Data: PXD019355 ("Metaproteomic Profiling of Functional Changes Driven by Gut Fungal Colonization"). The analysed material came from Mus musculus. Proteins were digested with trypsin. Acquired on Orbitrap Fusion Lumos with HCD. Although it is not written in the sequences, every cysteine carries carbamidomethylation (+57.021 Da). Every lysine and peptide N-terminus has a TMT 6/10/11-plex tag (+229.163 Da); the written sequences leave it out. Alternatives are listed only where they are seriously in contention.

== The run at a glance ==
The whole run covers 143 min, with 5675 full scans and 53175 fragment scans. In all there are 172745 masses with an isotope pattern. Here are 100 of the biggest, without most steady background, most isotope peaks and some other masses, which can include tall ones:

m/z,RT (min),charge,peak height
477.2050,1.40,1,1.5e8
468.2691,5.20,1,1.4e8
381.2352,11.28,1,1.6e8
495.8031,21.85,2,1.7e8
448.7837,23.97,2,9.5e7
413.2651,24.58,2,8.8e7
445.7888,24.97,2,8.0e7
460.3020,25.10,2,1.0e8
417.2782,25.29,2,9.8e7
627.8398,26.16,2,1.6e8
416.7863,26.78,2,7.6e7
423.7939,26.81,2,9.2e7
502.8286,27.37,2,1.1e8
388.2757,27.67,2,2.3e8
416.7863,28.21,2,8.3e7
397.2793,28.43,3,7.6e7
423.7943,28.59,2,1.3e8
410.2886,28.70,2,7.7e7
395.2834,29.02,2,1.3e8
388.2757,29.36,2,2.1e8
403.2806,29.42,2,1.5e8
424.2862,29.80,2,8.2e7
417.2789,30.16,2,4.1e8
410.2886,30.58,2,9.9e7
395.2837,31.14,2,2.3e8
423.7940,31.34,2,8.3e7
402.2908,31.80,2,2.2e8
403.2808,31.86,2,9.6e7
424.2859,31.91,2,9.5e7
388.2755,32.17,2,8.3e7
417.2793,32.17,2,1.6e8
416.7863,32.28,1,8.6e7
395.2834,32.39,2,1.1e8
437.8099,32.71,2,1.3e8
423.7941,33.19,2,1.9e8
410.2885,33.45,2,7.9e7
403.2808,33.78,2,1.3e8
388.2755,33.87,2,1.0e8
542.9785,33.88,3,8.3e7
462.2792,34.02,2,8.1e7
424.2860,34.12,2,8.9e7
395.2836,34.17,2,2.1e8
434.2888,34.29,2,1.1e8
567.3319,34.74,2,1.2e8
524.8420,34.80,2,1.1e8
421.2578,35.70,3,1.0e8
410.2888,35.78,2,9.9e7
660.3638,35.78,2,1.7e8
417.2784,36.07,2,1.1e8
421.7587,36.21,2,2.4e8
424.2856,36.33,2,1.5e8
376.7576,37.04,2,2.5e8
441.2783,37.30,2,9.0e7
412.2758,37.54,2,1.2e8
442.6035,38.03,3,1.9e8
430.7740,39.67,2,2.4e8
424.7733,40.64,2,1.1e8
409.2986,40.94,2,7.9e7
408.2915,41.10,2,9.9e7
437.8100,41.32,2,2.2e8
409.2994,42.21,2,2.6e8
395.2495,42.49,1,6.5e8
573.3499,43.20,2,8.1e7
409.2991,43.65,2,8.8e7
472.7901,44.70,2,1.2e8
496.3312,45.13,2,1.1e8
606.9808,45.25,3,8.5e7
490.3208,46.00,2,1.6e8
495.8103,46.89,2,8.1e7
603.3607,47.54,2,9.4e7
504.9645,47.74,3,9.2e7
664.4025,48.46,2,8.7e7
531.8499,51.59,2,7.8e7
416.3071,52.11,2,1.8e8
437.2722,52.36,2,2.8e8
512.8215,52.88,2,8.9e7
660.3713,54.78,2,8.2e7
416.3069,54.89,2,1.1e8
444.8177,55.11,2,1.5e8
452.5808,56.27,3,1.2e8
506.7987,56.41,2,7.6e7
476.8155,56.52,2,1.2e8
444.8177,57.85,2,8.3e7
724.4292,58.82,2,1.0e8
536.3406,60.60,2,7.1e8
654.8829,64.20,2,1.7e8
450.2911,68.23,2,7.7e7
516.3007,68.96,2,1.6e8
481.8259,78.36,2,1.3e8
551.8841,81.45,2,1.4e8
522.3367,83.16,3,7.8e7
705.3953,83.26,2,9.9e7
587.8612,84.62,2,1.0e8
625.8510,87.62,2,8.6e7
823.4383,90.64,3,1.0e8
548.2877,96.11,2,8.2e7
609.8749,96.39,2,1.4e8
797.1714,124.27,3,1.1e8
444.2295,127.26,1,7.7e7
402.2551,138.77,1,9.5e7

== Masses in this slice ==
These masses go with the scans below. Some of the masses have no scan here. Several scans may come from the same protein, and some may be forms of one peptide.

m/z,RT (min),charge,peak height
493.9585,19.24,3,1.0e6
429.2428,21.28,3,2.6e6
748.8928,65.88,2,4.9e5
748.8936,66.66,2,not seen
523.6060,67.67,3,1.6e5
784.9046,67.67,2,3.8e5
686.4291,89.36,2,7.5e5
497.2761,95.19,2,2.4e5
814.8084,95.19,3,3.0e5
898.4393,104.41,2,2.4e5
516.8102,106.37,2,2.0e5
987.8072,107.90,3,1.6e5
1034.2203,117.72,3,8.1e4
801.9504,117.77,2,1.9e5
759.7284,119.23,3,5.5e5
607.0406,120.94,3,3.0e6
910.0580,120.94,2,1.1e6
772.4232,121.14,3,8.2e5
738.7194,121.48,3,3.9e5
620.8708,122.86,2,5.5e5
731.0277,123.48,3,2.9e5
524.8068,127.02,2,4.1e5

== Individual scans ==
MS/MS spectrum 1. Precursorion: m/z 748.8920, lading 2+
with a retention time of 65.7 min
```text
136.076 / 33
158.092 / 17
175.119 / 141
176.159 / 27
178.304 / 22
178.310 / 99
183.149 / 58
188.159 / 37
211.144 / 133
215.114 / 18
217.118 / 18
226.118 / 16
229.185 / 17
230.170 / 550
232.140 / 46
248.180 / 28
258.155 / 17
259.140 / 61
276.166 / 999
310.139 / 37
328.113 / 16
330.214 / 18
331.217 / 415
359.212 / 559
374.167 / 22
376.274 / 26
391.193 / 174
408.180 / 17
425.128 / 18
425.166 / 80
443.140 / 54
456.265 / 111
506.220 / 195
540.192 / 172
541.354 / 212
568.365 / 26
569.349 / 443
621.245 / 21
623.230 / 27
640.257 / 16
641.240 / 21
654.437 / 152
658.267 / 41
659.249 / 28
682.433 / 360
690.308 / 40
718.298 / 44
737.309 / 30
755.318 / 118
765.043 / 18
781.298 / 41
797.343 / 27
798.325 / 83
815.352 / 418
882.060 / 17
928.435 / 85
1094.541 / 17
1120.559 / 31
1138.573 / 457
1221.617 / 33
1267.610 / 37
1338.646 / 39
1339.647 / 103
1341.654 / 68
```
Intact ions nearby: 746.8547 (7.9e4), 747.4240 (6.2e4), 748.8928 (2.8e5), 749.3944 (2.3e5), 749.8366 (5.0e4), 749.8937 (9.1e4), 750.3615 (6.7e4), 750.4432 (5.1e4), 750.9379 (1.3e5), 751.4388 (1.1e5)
Identified fragments:
175.12: y1 +R
276.17: y2 +T
391.19: y3 +D
506.22: y4 +D
621.25: y5 +D
718.30: y6 +P
815.35: y7 +P
408.18: y7^2
928.44: y8 +L
1138.57: y10 +PL
359.21: b1 +E
456.27: b2 +P
569.35: b3 +L
682.43: b4 +L
1221.62: b9
158.09: y1-NH3
258.16: y2-H2O
259.14: y2-NH3
374.17: y3-NH3
797.34: y7-H2O
798.33: y7-NH3
1120.56: y10-H2O
331.22: a1
541.35: a3
654.44: a4
183.15: internal-PL-CO
211.14: internal-PL
310.14: internal-PPD
328.11: internal-PDD
425.17: internal-PPDD
443.14: internal-PDDD
540.19: internal-PPDDD
641.24: internal-PPDDDT
230.17: tag ion
Leading candidate: EPLLPPDDDTR (99%)
Protein: Cadherin-1 (Cdh1, P09803)

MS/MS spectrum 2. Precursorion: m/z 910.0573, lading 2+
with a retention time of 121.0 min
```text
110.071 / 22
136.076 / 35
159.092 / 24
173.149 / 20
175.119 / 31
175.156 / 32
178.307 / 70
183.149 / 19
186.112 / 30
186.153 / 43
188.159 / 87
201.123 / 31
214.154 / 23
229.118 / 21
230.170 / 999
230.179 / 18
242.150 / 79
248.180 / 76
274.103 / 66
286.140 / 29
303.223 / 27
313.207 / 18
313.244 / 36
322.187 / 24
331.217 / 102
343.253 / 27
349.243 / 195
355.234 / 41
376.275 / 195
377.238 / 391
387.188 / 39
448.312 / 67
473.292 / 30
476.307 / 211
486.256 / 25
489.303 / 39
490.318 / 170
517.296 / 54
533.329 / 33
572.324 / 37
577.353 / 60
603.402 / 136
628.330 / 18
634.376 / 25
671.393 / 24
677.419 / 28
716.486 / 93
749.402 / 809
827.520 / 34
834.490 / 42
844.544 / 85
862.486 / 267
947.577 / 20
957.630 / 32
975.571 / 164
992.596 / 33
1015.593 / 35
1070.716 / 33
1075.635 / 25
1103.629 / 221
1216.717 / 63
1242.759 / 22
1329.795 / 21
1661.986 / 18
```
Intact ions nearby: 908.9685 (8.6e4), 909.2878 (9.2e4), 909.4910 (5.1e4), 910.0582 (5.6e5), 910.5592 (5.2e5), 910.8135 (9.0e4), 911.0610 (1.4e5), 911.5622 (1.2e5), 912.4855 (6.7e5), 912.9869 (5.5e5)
Identified fragments:
376.28: y1 +K
490.32: y2 +N
603.40: y3 +I
716.49: y4 +I
844.54: y5 +Q
957.63: y6 +I
1070.72: y7 +I
1242.76: y9 +GD
377.24: b1 +F
476.31: b2 +V
577.35: b3 +T
634.38: b4 +G
749.40: b5 +D
862.49: b6 +I
975.57: b7 +I
1103.63: b8 +Q
1216.72: b9 +I
1329.80: b10 +I
473.29: y2-NH3
827.52: y5-NH3
349.24: a1
448.31: a2
834.49: a6
947.58: a7
1075.64: a8
201.12: internal-VT
214.15: internal-IQ-CO
229.12: internal-DI
242.15: internal-IQ
274.10: internal-TGD
286.14: internal-GDI
355.23: internal-IIQ
387.19: internal-TGDI
230.17: tag ion
Leading candidate: FVTGDIIQIINK (99%)
Protein: 55 kDa erythrocyte membrane protein (Mpp1, P70290)

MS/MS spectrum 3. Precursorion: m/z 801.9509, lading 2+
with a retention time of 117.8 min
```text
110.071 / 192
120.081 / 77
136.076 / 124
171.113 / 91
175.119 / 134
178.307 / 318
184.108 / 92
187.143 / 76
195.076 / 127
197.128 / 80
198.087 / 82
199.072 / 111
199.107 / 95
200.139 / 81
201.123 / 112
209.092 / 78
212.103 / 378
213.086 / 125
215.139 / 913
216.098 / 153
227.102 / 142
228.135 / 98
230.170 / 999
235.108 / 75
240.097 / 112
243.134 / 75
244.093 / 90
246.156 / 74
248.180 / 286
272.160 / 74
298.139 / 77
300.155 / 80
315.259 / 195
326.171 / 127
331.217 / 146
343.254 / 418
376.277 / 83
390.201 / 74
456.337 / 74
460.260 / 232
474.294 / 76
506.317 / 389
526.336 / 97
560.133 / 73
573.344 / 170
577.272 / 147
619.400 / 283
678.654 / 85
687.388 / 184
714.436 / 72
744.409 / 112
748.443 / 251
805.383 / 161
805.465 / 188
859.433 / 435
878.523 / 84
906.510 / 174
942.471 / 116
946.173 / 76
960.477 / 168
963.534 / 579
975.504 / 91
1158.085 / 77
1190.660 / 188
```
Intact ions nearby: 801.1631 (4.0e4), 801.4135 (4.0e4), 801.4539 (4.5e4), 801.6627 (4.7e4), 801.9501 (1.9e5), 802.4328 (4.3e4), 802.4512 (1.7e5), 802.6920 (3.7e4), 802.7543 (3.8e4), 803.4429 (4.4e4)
Identified fragments:
215.14: y2 +PV
343.25: b1 +L
506.32: b2 +Y
619.40: b3 +L
748.44: b4 +E
805.47: b5 +G
906.51: b6 +T
963.53: b7 +G
1190.66: b9 +IN
197.13: y2-H2O
315.26: a1
878.52: a6
198.09: internal-GTG-H2O
216.10: internal-GTG
272.16: internal-TGI
300.16: internal-LEG
136.08: imm. Y
230.17: tag ion
Leading candidate: LYLEGTGINPTPV (99%)
Protein: NAD kinase 2, mitochondrial (Nadk2, Q8C5H8)

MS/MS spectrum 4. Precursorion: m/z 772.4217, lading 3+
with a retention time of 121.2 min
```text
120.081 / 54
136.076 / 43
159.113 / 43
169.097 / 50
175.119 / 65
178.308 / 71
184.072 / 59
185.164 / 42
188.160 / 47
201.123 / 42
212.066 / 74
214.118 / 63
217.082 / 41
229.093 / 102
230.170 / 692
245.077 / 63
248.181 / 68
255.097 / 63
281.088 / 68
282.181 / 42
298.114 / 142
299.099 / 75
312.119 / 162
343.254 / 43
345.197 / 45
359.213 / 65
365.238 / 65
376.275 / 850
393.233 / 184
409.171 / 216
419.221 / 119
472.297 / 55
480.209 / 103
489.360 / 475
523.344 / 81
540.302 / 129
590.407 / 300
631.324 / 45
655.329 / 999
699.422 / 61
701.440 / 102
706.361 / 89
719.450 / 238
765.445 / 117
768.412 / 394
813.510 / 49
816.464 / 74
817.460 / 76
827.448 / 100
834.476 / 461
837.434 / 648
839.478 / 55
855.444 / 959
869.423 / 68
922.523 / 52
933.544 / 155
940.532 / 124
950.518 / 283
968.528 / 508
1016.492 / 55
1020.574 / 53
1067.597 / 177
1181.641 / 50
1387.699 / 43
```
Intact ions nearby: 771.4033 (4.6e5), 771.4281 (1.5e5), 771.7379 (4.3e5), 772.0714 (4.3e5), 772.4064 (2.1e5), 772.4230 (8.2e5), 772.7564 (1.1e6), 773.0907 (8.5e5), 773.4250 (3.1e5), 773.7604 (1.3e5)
Identified fragments:
376.28: y1 +K
489.36: y2 +L
590.41: y3 +T
719.45: y4 +E
834.48: y5 +D
933.54: y6 +V
1020.57: y7 +S
393.23: b1 +Y
540.30: b2 +F
655.33: b3 +D
768.41: b4 +L
855.44: b5 +S
968.53: b6 +L
1067.60: b7 +V
1181.64: b8 +N
701.44: y4-H2O
816.46: y5-H2O
837.43: b5-H2O
950.52: b6-H2O
365.24: a1
827.45: a5
940.53: a6
201.12: internal-LS
214.12: internal-VN
217.08: internal-DE-CO
229.09: internal-NN
245.08: internal-DE
120.08: imm. F
136.08: imm. Y
230.17: tag ion
817.46: y5-H2O M+1
Leading candidate: YFDLSLVNNSVDETLK (99%)
Protein: 55 kDa erythrocyte membrane protein (Mpp1, P70290)

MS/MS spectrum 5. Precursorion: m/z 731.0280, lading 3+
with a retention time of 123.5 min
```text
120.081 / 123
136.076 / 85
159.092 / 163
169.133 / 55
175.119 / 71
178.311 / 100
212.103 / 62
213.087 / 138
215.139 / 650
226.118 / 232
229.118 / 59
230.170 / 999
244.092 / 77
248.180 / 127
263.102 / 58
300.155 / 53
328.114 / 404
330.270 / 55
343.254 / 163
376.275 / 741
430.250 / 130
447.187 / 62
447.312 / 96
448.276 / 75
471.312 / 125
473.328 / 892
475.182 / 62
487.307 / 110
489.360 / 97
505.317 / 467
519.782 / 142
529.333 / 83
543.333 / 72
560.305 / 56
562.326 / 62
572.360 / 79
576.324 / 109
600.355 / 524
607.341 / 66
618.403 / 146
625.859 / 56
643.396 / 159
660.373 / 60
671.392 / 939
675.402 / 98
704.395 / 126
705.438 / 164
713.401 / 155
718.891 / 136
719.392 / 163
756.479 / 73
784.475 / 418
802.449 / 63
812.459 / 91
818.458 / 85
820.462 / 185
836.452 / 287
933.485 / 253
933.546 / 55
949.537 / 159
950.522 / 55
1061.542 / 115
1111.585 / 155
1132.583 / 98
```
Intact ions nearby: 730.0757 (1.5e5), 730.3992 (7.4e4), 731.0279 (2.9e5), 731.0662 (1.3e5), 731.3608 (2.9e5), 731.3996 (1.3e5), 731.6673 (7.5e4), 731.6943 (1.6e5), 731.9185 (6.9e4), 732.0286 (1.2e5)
Identified fragments:
215.14: y2 +PV
343.25: b1 +L
471.31: b2 +Q
600.36: b3 +E
671.39: b4 +A
818.46: b5 +F
933.49: b6 +D
1061.54: b7 +Q
1132.58: b8 +A
572.36: a3
643.40: a4
120.08: imm. F
159.09: imm. W
230.17: tag ion
Leading candidate: LQEAFDQACSSPQWVPV (99%)
Protein: 55 kDa erythrocyte membrane protein (Mpp1, P70290)

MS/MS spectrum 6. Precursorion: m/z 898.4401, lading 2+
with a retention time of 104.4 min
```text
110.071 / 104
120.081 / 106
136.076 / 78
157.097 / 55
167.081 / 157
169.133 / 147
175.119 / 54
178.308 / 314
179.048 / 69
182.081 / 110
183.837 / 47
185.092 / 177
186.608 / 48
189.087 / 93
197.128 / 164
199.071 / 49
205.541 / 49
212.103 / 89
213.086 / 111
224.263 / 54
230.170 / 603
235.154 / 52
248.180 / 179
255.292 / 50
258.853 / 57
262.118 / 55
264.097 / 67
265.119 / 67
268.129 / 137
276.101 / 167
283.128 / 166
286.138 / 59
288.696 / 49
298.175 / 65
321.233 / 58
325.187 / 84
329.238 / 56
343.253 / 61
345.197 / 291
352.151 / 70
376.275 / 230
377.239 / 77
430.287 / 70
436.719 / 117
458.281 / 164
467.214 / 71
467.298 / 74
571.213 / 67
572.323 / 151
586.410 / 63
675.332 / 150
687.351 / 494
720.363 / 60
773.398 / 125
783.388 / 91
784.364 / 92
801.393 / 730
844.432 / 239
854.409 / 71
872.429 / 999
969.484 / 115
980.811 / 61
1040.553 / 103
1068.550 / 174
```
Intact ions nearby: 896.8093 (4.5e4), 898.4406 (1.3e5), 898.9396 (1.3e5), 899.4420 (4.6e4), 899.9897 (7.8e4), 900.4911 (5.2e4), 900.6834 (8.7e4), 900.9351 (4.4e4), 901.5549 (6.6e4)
Identified fragments:
182.08: y1 +Y
283.13: y2 +T
467.21: y4 +PS
345.20: b1 +D
458.28: b2 +I
572.32: b3 +N
687.35: b4 +D
801.39: b5 +N
872.43: b6 +A
969.48: b7 +P
1068.55: b8 +V
265.12: y2-H2O
352.15: y3-H2O
783.39: b5-H2O
784.36: b5-NH3
430.29: a2
773.40: a5
844.43: a6
1040.55: a8
157.10: internal-PS-CO
167.08: internal-PS-H2O
169.13: internal-PV-CO
185.09: internal-PS
189.09: internal-ST
197.13: internal-PV
212.10: internal-NP
262.12: internal-FN
268.13: internal-PST-H2O
286.14: internal-PST
120.08: imm. F
136.08: imm. Y
230.17: tag ion
Leading candidate: DINDNAPVFNPSTY (99%)
Protein: Cadherin-1 (Cdh1, P09803)

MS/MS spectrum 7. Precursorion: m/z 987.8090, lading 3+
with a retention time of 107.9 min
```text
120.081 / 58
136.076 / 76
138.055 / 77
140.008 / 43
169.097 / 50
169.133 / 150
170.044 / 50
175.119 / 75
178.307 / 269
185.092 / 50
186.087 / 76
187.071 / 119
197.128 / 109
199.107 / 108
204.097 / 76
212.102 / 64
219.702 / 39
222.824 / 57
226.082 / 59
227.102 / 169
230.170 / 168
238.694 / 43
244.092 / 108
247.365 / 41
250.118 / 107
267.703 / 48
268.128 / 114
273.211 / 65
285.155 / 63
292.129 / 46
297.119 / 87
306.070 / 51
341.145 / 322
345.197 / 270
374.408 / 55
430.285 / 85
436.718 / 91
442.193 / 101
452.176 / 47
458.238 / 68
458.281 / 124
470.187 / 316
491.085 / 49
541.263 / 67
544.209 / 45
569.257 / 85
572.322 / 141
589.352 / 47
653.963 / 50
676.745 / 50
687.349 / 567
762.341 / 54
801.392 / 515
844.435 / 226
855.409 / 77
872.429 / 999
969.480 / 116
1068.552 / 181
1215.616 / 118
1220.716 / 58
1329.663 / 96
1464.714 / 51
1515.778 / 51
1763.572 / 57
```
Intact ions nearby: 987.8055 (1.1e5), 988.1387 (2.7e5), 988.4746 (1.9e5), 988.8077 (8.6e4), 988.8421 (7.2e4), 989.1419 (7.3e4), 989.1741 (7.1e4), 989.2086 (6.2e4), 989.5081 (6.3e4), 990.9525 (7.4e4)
Against scan 6, this peptide measures about 1165.54 Da heavier. The peaks in common include that scan's b1, b2, b3, b4, b5, b6, b7 and b8.
Identified fragments:
204.10: y2 +NA
345.20: b1 +D
458.28: b2 +I
572.32: b3 +N
687.35: b4 +D
801.39: b5 +N
872.43: b6 +A
969.48: b7 +P
1068.55: b8 +V
1215.62: b9 +F
1329.66: b10 +N
186.09: y2-H2O
187.07: y2-NH3
285.16: y3-H2O
855.41: b6-NH3
430.29: a2
844.44: a6
169.10: internal-AP
169.13: internal-PV-CO
185.09: internal-PS
197.13: internal-PV
199.11: internal-PE-CO
212.10: internal-NP
226.08: internal-EN-H2O
227.10: internal-PE
244.09: internal-EN
292.13: internal-YQ
341.15: internal-PEN
458.24: internal-PVFN
470.19: internal-PENE
569.26: internal-PENEV
120.08: imm. F
136.08: imm. Y
230.17: tag ion
Leading candidate: DINDNAPVFNPSTYQGQVPENEVNA (90%)
Protein: Cadherin-1 (Cdh1, P09803)

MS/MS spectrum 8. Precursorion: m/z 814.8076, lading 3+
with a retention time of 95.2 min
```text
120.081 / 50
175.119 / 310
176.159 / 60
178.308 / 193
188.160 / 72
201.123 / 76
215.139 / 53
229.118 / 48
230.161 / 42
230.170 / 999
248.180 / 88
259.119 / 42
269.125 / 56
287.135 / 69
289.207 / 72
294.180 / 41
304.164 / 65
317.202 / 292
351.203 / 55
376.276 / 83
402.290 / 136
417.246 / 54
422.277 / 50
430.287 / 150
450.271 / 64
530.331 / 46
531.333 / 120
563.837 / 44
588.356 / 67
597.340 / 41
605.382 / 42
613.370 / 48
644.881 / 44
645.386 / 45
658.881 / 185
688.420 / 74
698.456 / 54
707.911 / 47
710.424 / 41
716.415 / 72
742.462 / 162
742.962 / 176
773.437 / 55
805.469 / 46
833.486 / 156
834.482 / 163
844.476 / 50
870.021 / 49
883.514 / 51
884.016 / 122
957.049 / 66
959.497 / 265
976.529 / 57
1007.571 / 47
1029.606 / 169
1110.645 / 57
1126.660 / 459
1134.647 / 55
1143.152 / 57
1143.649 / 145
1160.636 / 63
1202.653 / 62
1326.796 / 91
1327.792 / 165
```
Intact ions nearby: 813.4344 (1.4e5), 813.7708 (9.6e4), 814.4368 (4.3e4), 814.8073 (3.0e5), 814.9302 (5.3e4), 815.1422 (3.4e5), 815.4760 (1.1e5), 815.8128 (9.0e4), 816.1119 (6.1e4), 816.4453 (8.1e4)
Identified fragments:
175.12: y1 +R
304.16: y2 +E
417.25: y3 +I
530.33: y4 +I
833.49: y7 +GVF
1029.61: y9 +PV
1126.66: y10 +P
563.84: y10^2
742.46: y11^2 +K
317.20: b1 +S
430.29: b2 +I
531.33: b3 +T
588.36: b4 +G
716.42: b5 +Q
773.44: b6 +G
844.48: b7 +A
959.50: b8 +D
658.88: b9^2 +K
805.47: b12^2 +PPV
883.51: b14^2 +GV
957.05: b15^2 +F
1134.65: b18^2 +IIE
287.14: y2-NH3
289.21: a1
402.29: a2
688.42: a5
215.14: internal-IT
294.18: internal-PPV
351.20: internal-PPVG
450.27: internal-PPVGV
597.34: internal-PPVGVF
613.37: internal-PVGVFI
120.08: imm. F
230.17: tag ion
742.96: y11^2 M+1
Leading candidate: SITGQGADKPPVGVFIIER (99%)
Protein: Cadherin-1 (Cdh1, P09803)

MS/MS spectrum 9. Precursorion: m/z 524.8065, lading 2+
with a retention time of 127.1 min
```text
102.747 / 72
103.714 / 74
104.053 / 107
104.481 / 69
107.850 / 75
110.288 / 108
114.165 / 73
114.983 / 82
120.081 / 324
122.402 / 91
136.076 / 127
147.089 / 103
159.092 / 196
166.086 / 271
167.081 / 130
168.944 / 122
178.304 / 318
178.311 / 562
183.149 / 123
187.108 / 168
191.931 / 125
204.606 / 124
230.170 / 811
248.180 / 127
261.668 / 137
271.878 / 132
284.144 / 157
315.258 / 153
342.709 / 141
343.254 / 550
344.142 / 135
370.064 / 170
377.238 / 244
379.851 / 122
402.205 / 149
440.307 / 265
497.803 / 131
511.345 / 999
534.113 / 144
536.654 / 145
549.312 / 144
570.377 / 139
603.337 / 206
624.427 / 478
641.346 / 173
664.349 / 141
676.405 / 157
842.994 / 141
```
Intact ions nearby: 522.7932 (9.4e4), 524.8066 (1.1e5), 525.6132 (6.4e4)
Identified fragments:
166.09: y1 +F
343.25: b1 +L
440.31: b2 +P
511.35: b3 +A
624.43: b4 +L
315.26: a1
104.05: imm. M
120.08: imm. F
230.17: tag ion
Leading candidate: LPALQMF (90%)
Protein: 55 kDa erythrocyte membrane protein (Mpp1, P70290)

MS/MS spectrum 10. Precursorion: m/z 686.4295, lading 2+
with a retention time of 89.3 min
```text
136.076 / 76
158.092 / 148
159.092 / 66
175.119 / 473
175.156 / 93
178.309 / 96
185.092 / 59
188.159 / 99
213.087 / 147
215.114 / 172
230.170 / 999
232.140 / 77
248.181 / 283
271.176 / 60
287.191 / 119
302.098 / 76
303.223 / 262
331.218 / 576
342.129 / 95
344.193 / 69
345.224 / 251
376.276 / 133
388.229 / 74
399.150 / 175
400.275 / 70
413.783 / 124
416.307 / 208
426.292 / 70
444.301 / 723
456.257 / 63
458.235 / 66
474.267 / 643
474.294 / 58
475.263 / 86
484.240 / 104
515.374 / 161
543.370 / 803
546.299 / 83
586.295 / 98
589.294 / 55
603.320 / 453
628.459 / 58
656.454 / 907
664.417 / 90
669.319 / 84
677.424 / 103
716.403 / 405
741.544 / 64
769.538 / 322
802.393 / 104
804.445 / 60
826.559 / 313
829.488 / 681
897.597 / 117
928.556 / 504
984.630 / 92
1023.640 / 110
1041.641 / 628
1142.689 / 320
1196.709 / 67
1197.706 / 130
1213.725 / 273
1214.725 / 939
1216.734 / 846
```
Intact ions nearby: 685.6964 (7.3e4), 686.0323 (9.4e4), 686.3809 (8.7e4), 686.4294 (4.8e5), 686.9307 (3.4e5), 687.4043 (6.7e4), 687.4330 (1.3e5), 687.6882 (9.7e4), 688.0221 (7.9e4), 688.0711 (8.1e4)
Identified fragments:
175.12: y1 +R
232.14: y2 +G
388.23: y4 +GV
475.26: y5 +S
546.30: y6 +A
603.32: y7 +G
716.40: y8 +I
829.49: y9 +L
928.56: y10 +V
331.22: b1 +T
444.30: b2 +L
543.37: b3 +V
656.45: b4 +L
769.54: b5 +I
826.56: b6 +G
897.60: b7 +A
984.63: b8 +S
1041.64: b9 +G
158.09: y1-NH3
215.11: y2-NH3
458.24: y5-NH3
586.30: y7-NH3
426.29: b2-H2O
1023.64: b9-H2O
303.22: a1
416.31: a2
515.37: a3
628.46: a4
741.54: a5
677.42: p-H2O^2
230.17: tag ion
Leading candidate: TLVLIGASGVGR (99%)
Protein: 55 kDa erythrocyte membrane protein (Mpp1, P70290)

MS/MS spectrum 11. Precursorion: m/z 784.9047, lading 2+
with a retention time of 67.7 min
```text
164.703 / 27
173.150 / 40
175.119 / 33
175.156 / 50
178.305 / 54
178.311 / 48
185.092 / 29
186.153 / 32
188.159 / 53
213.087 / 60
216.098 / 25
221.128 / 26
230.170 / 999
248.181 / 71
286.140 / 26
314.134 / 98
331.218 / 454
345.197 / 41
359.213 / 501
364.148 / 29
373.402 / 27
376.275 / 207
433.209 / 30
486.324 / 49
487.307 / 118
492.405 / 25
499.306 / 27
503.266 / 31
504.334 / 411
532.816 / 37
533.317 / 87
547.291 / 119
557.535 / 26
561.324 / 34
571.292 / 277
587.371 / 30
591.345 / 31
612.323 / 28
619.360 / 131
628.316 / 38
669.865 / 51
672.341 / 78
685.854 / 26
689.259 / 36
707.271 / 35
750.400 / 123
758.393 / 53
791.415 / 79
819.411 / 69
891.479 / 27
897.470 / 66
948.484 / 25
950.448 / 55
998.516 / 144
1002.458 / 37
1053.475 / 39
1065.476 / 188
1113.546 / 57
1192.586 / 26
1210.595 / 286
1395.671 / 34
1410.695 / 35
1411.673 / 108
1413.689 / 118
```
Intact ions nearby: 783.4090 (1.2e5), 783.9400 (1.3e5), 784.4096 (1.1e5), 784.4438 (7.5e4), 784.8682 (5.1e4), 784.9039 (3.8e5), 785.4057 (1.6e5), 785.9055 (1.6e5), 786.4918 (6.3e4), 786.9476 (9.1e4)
Identified fragments:
376.28: y1 +K
504.33: y2 +Q
619.36: y3 +D
750.40: y4 +M
897.47: y5 +F
998.52: y6 +T
1113.55: y7 +D
1210.60: y8 +P
359.21: b1 +E
571.29: b3 +PD
672.34: b4 +T
819.41: b5 +F
950.45: b6 +M
1065.48: b7 +D
486.32: y2-H2O
487.31: y2-NH3
1192.59: y8-H2O
331.22: a1
791.42: a5
185.09: internal-PD-CO
213.09: internal-PD
314.13: internal-PDT
364.15: internal-DTF
707.27: internal-PDTFMD
230.17: tag ion
Leading candidate: EPDTFMDQK (99%)
Protein: Cadherin-1 (Cdh1, P09803)

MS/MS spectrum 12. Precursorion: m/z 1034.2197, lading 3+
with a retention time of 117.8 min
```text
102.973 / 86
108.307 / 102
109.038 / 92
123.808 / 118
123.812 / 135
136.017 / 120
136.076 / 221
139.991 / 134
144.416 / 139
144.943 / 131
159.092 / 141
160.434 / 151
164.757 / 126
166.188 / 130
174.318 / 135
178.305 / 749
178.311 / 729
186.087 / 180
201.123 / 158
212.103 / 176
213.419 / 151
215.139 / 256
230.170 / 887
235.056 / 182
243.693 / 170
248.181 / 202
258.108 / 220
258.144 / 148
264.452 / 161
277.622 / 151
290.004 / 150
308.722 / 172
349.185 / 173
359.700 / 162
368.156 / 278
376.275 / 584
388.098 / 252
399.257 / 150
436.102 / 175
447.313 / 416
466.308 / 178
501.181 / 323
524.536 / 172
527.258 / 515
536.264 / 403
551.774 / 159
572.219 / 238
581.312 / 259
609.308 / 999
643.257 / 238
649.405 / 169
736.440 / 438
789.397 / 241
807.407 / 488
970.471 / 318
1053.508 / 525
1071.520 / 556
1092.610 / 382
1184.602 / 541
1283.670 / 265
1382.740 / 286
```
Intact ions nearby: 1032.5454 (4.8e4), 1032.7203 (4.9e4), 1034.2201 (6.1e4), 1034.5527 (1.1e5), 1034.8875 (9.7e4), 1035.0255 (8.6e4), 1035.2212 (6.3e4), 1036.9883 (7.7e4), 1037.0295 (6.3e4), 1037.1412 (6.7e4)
Identified fragments:
376.28: y1 +K
447.31: y2 +A
649.41: y4 +TT
736.44: y5 +S
1092.61: y9
609.31: b3 +ESY
807.41: b5 +PT
970.47: b6 +Y
1071.52: b7 +T
1184.60: b8 +L
1283.67: b9 +V
1382.74: b10 +V
789.40: b5-H2O
1053.51: b7-H2O
581.31: a3
186.09: internal-QG
201.12: internal-LS
215.14: internal-TL
258.11: internal-AAD
258.14: internal-GLS
136.08: imm. Y
230.17: tag ion
Leading candidate: ESYPTYTLVVQAADLQGEGLSTTAK (99%)
Protein: Cadherin-1 (Cdh1, P09803)

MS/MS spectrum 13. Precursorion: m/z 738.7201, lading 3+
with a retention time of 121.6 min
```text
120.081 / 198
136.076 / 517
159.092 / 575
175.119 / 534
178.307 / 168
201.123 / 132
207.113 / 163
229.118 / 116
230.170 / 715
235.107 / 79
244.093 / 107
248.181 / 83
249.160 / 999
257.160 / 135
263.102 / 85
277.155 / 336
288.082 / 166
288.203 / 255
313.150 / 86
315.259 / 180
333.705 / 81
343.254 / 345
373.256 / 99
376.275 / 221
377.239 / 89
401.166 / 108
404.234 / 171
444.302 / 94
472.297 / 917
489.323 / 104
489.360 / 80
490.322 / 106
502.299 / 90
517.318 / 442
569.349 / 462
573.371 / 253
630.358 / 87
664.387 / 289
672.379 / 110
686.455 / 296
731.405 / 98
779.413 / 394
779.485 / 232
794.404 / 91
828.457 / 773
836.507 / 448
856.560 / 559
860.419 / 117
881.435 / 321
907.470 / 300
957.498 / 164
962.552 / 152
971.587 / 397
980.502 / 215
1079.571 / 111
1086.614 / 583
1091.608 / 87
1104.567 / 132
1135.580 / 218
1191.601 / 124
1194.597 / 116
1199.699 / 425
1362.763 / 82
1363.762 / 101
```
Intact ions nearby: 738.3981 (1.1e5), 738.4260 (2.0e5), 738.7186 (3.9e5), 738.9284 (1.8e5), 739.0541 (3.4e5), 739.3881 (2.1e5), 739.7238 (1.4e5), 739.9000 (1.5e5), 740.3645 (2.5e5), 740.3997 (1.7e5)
Identified fragments:
175.12: y1 +R
373.26: y3 +VV
502.30: y4 +E
794.40: y6 +YE
881.44: y7 +S
980.50: y8 +V
1079.57: y9 +V
1194.60: y10 +D
404.23: b2 +SS
517.32: b3 +I
664.39: b4 +F
779.41: b5 +D
907.47: b6 +Q
1135.58: b8 +LD
257.16: y2-NH3
489.32: a3
120.08: imm. F
136.08: imm. Y
230.17: tag ion
Leading candidate: SSIFDQLDVVSYEEVVR (99%)
Protein: 55 kDa erythrocyte membrane protein (Mpp1, P70290)

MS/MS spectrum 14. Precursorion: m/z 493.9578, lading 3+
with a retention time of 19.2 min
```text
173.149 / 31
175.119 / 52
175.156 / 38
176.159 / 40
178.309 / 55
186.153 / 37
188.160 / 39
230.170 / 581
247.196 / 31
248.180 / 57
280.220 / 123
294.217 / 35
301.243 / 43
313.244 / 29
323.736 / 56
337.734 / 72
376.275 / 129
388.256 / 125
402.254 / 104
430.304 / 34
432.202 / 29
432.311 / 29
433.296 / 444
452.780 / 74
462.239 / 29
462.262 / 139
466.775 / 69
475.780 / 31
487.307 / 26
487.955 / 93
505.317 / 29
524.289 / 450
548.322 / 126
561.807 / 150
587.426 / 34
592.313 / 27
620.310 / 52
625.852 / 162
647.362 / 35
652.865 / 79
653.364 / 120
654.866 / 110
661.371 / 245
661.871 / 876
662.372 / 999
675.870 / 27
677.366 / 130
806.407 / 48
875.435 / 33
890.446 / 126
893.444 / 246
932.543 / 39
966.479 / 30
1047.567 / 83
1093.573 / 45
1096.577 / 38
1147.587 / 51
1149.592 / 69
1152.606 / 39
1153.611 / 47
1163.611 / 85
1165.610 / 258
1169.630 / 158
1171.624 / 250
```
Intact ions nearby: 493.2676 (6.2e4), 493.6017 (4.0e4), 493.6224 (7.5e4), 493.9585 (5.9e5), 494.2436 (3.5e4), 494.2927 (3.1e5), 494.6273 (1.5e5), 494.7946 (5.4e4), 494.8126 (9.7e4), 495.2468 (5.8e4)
Identified fragments:
376.28: y1 +K
433.30: y2 +G
548.32: y3 +D
677.37: y4 +E
806.41: y5 +E
893.44: y6 +S
587.43: b1 +K
294.22: b1^2
337.73: b2^2 +S
402.25: b3^2 +E
932.54: b4 +E
466.78: b4^2
1047.57: b5 +D
524.29: b5^2
875.44: y6-H2O
487.96: p-H2O^3
230.17: tag ion
Leading candidate: KSEEDGK (99%)
Protein: 55 kDa erythrocyte membrane protein (Mpp1, P70290)

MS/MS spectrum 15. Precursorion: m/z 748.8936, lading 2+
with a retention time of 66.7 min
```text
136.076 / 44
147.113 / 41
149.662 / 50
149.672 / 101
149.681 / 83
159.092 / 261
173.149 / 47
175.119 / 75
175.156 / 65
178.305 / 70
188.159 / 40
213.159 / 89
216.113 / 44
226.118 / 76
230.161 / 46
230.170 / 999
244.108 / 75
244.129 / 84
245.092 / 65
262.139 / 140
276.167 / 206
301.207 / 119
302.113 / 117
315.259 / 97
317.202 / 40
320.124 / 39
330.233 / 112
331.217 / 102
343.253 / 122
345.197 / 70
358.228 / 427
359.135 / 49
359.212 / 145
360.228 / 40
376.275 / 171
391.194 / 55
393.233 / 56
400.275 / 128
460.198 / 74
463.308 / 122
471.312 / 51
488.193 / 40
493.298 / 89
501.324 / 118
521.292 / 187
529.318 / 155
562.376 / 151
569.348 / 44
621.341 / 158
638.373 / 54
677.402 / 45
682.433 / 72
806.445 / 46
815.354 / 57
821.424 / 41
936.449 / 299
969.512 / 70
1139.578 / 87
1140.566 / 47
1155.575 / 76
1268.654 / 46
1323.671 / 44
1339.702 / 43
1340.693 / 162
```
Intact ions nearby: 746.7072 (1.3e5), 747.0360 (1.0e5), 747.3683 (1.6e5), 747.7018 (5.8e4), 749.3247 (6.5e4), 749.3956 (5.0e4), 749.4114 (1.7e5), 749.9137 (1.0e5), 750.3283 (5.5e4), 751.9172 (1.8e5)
The same precursor as scan 1. The peaks in common include scan 1's b1, b3, b4, y1, y2, y3 and y7.
Identified fragments:
175.12: y1 +R
276.17: y2 +T
391.19: y3 +D
815.35: y7
359.21: b1 +E
569.35: b3 +PL
682.43: b4 +L
331.22: a1
230.17: tag ion
Leading candidate: EPLLPPDDDTR (90%)
Protein: Cadherin-1 (Cdh1, P09803)
Looks chimeric with: LGEYEDVSK, 2+, precursor 749.41. Ions: y1 376.28, b2 400.28, y2 463.31, b3 529.32, y3 562.38, y4 677.40, y5 806.45, b5 821.42, b6 936.45, y6 969.51, y8 1155.58

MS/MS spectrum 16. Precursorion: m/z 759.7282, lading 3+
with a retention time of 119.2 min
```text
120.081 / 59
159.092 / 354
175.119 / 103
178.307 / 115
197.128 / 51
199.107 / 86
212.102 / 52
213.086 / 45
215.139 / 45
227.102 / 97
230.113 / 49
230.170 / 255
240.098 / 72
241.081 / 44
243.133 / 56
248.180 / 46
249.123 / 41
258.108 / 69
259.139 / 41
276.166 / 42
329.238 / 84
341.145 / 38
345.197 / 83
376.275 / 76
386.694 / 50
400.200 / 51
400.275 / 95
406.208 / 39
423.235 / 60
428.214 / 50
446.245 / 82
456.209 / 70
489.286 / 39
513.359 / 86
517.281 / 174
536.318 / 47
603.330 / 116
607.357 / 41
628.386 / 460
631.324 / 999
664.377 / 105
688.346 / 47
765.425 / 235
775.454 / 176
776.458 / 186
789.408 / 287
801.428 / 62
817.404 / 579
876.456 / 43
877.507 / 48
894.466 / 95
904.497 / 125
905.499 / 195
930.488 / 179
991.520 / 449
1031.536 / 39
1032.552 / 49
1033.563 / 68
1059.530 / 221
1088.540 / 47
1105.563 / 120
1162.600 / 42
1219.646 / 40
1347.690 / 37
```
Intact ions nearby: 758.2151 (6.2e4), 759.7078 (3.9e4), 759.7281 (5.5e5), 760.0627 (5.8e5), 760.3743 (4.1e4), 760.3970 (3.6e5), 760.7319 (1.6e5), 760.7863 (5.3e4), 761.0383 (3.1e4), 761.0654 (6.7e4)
Identified fragments:
175.12: y1 +R
276.17: y2 +T
423.24: y3 +F
536.32: y4 +I
607.36: y5 +A
664.38: y6 +G
765.43: y7 +T
894.47: y8 +E
991.52: y9 +P
1105.56: y10 +N
1347.69: y12 +EI
345.20: b1 +D
446.25: b2 +T
517.28: b3 +A
631.32: b4 +N
817.40: b5 +W
930.49: b6 +L
1059.53: b7 +E
259.14: y2-NH3
406.21: y3-NH3
876.46: y8-H2O
1088.54: y10-NH3
489.29: a3
603.33: a4
789.41: a5
1031.54: a7
199.11: internal-PE-CO
212.10: internal-NP
215.14: internal-LE-CO
227.10: internal-PE
230.11: internal-TGA
243.13: internal-LE
249.12: internal-FT
341.15: internal-NPE
456.21: internal-PETGA
120.08: imm. F
159.09: imm. W
230.17: tag ion
Leading candidate: DTANWLEINPETGAIFTR (99%)
Protein: Cadherin-1 (Cdh1, P09803)

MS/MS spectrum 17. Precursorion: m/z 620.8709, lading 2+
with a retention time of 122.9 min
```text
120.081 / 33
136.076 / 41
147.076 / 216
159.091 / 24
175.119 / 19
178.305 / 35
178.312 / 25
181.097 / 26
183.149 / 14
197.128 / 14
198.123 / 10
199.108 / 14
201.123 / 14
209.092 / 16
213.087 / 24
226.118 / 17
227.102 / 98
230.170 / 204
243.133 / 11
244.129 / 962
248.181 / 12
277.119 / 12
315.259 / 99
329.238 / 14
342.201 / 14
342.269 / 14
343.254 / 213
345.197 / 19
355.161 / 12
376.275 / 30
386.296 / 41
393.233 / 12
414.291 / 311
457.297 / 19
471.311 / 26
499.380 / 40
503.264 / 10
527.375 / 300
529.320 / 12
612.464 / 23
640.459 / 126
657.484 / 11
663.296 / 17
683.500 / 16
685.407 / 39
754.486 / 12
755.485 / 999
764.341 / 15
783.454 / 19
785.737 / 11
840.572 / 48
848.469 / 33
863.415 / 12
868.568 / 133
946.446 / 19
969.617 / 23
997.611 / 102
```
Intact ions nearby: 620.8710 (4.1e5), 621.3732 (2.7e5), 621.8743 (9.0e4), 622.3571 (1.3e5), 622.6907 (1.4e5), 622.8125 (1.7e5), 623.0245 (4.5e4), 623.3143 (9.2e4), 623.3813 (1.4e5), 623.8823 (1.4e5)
Identified fragments:
147.08: y1 +Q
244.13: y2 +P
343.25: b1 +I
414.29: b2 +A
527.38: b3 +I
640.46: b4 +L
755.49: b5 +D
868.57: b6 +I
997.61: b7 +E
226.12: y2-H2O
227.10: y2-NH3
355.16: y3-H2O
315.26: a1
386.30: a2
499.38: a3
612.46: a4
840.57: a6
969.62: a7
243.13: internal-IE
342.20: internal-ILD
230.17: tag ion
Leading candidate: IAILDIEPQ (99%)
Protein: 55 kDa erythrocyte membrane protein (Mpp1, P70290)

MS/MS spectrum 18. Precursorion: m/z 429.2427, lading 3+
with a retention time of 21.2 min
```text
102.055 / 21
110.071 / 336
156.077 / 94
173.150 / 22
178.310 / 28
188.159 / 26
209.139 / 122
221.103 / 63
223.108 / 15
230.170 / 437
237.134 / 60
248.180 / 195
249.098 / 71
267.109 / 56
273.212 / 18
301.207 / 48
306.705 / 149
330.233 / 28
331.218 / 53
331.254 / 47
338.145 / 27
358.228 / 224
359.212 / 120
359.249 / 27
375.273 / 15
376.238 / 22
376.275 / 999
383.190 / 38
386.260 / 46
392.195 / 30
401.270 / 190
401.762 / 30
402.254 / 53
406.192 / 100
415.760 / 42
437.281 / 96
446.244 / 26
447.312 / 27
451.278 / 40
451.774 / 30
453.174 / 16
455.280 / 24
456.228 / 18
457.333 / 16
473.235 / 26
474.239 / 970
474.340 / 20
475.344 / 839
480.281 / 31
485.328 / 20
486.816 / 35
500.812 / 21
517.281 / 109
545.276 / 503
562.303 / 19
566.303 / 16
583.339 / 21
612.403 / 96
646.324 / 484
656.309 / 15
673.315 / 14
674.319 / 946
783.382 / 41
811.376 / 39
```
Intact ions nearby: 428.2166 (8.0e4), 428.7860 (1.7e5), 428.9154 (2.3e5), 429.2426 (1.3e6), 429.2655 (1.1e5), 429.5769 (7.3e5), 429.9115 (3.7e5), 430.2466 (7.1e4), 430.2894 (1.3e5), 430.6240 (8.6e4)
Identified fragments:
376.28: y1 +K
475.34: y2 +V
612.40: y3 +H
306.71: y3^2
359.21: b1 +E
474.24: b2 +D
545.28: b3 +A
674.32: b4 +E
811.38: b5 +H
406.19: b5^2
359.25: y1-NH3
457.33: y2-H2O
456.23: b2-H2O
656.31: b4-H2O
331.22: a1
446.24: a2
517.28: a3
646.32: a4
783.38: a5
209.14: internal-HV-CO
237.13: internal-HV
249.10: internal-EH-H2O
267.11: internal-EH
338.15: internal-AEH
453.17: internal-DAEH
102.06: imm. E
110.07: imm. H
230.17: tag ion
Leading candidate: EDAEHVK (99%)
Protein: Cadherin-1 (Cdh1, P09803)

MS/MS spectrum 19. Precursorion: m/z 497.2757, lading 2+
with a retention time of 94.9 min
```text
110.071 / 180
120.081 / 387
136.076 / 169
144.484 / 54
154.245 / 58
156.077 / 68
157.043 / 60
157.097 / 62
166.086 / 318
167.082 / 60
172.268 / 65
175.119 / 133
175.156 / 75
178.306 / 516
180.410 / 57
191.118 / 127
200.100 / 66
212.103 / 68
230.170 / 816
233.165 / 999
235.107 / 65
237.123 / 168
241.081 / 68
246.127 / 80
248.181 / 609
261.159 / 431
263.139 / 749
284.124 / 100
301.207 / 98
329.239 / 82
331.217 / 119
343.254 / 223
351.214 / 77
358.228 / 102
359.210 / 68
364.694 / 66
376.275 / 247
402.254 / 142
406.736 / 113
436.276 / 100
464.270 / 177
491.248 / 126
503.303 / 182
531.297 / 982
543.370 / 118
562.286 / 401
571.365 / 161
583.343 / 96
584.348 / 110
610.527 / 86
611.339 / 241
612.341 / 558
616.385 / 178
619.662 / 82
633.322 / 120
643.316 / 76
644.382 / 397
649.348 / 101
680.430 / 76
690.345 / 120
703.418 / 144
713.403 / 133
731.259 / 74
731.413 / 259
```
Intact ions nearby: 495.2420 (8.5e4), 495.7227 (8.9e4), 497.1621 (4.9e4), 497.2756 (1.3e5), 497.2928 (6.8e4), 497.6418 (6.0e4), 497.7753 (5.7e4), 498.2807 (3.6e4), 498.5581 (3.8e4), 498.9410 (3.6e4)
Identified fragments:
166.09: y1 +F
263.14: y2 +P
331.22: b1 +T
402.25: b2 +A
531.30: b3 +E
644.38: b4 +L
731.41: b5 +S
713.40: b5-H2O
503.30: a3
616.39: a4
703.42: a5
120.08: imm. F
230.17: tag ion
Leading candidate: TAELSPF (98%)
Protein: 55 kDa erythrocyte membrane protein (Mpp1, P70290)

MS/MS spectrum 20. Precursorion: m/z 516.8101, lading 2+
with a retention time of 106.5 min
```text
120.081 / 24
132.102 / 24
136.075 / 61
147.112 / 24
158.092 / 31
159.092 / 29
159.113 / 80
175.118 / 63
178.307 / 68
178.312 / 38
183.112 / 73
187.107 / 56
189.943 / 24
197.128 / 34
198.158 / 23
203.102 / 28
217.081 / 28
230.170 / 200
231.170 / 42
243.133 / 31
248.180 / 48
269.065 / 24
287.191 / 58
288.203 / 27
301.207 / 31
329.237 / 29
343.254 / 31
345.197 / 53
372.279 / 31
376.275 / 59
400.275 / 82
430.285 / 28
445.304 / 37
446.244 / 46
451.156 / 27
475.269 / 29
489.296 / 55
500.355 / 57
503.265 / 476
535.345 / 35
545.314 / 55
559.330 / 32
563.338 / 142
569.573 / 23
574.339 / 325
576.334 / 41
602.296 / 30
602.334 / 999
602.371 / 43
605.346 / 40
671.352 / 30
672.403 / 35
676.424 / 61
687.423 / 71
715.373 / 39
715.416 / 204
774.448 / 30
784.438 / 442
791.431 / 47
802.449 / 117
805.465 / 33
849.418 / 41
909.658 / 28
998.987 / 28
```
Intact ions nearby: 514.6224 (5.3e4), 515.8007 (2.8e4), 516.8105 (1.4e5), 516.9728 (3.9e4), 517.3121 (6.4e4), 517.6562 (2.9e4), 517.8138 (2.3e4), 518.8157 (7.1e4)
Identified fragments:
132.10: y1 +L
231.17: y2 +V
345.20: b1 +D
446.24: b2 +T
503.27: b3 +G
602.33: b4 +V
715.42: b5 +I
802.45: b6 +S
784.44: b6-H2O
475.27: a3
574.34: a4
687.42: a5
159.11: internal-SV-CO
187.11: internal-SV
230.17: tag ion
Leading candidate: DTGVISVL (99%)
Protein: Cadherin-1 (Cdh1, P09803)

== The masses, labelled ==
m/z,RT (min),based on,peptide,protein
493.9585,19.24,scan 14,KSEEDGK,Mpp1
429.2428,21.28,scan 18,EDAEHVK,Cdh1
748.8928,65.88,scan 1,EPLLPPDDDTR,Cdh1
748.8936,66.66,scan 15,EPLLPPDDDTR,Cdh1
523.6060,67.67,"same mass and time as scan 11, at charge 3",EPDTFMDQK,Cdh1
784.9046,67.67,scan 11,EPDTFMDQK,Cdh1
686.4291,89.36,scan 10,TLVLIGASGVGR,Mpp1
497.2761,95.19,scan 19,TAELSPF,Mpp1
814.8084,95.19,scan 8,SITGQGADKPPVGVFIIER,Cdh1
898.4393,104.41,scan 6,DINDNAPVFNPSTY,Cdh1
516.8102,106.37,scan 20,DTGVISVL,Cdh1
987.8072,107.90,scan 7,DINDNAPVFNPSTYQGQVPENEVNA,Cdh1
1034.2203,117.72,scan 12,ESYPTYTLVVQAADLQGEGLSTTAK,Cdh1
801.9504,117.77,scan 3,LYLEGTGINPTPV,Nadk2
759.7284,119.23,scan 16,DTANWLEINPETGAIFTR,Cdh1
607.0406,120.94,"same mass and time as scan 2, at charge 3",FVTGDIIQIINK,Mpp1
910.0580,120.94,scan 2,FVTGDIIQIINK,Mpp1
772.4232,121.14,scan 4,YFDLSLVNNSVDETLK,Mpp1
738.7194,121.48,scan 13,SSIFDQLDVVSYEEVVR,Mpp1
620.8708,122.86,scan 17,IAILDIEPQ,Mpp1
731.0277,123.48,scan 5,LQEAFDQACSSPQWVPV,Mpp1
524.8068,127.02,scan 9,LPALQMF,Mpp1

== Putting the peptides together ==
- Scans 1, 6, 7, 8, 11, 12, 15, 16, 18 and 20: 9 peptides of Cadherin-1 (Cdh1, P09803). These scans cover residues 193-211, 324-331, 338-362, 369-393, 514-522, 530-547, 553-559 and 741-751 of its 884 residues.
- Scans 2, 4, 5, 9, 10, 13, 14, 17 and 19: 9 peptides of 55 kDa erythrocyte membrane protein (Mpp1, P70290). These scans cover residues 156-162, 186-197, 260-276, 284-295, 323-329, 375-383, 390-396, 429-444 and 446-462 of its 466 residues.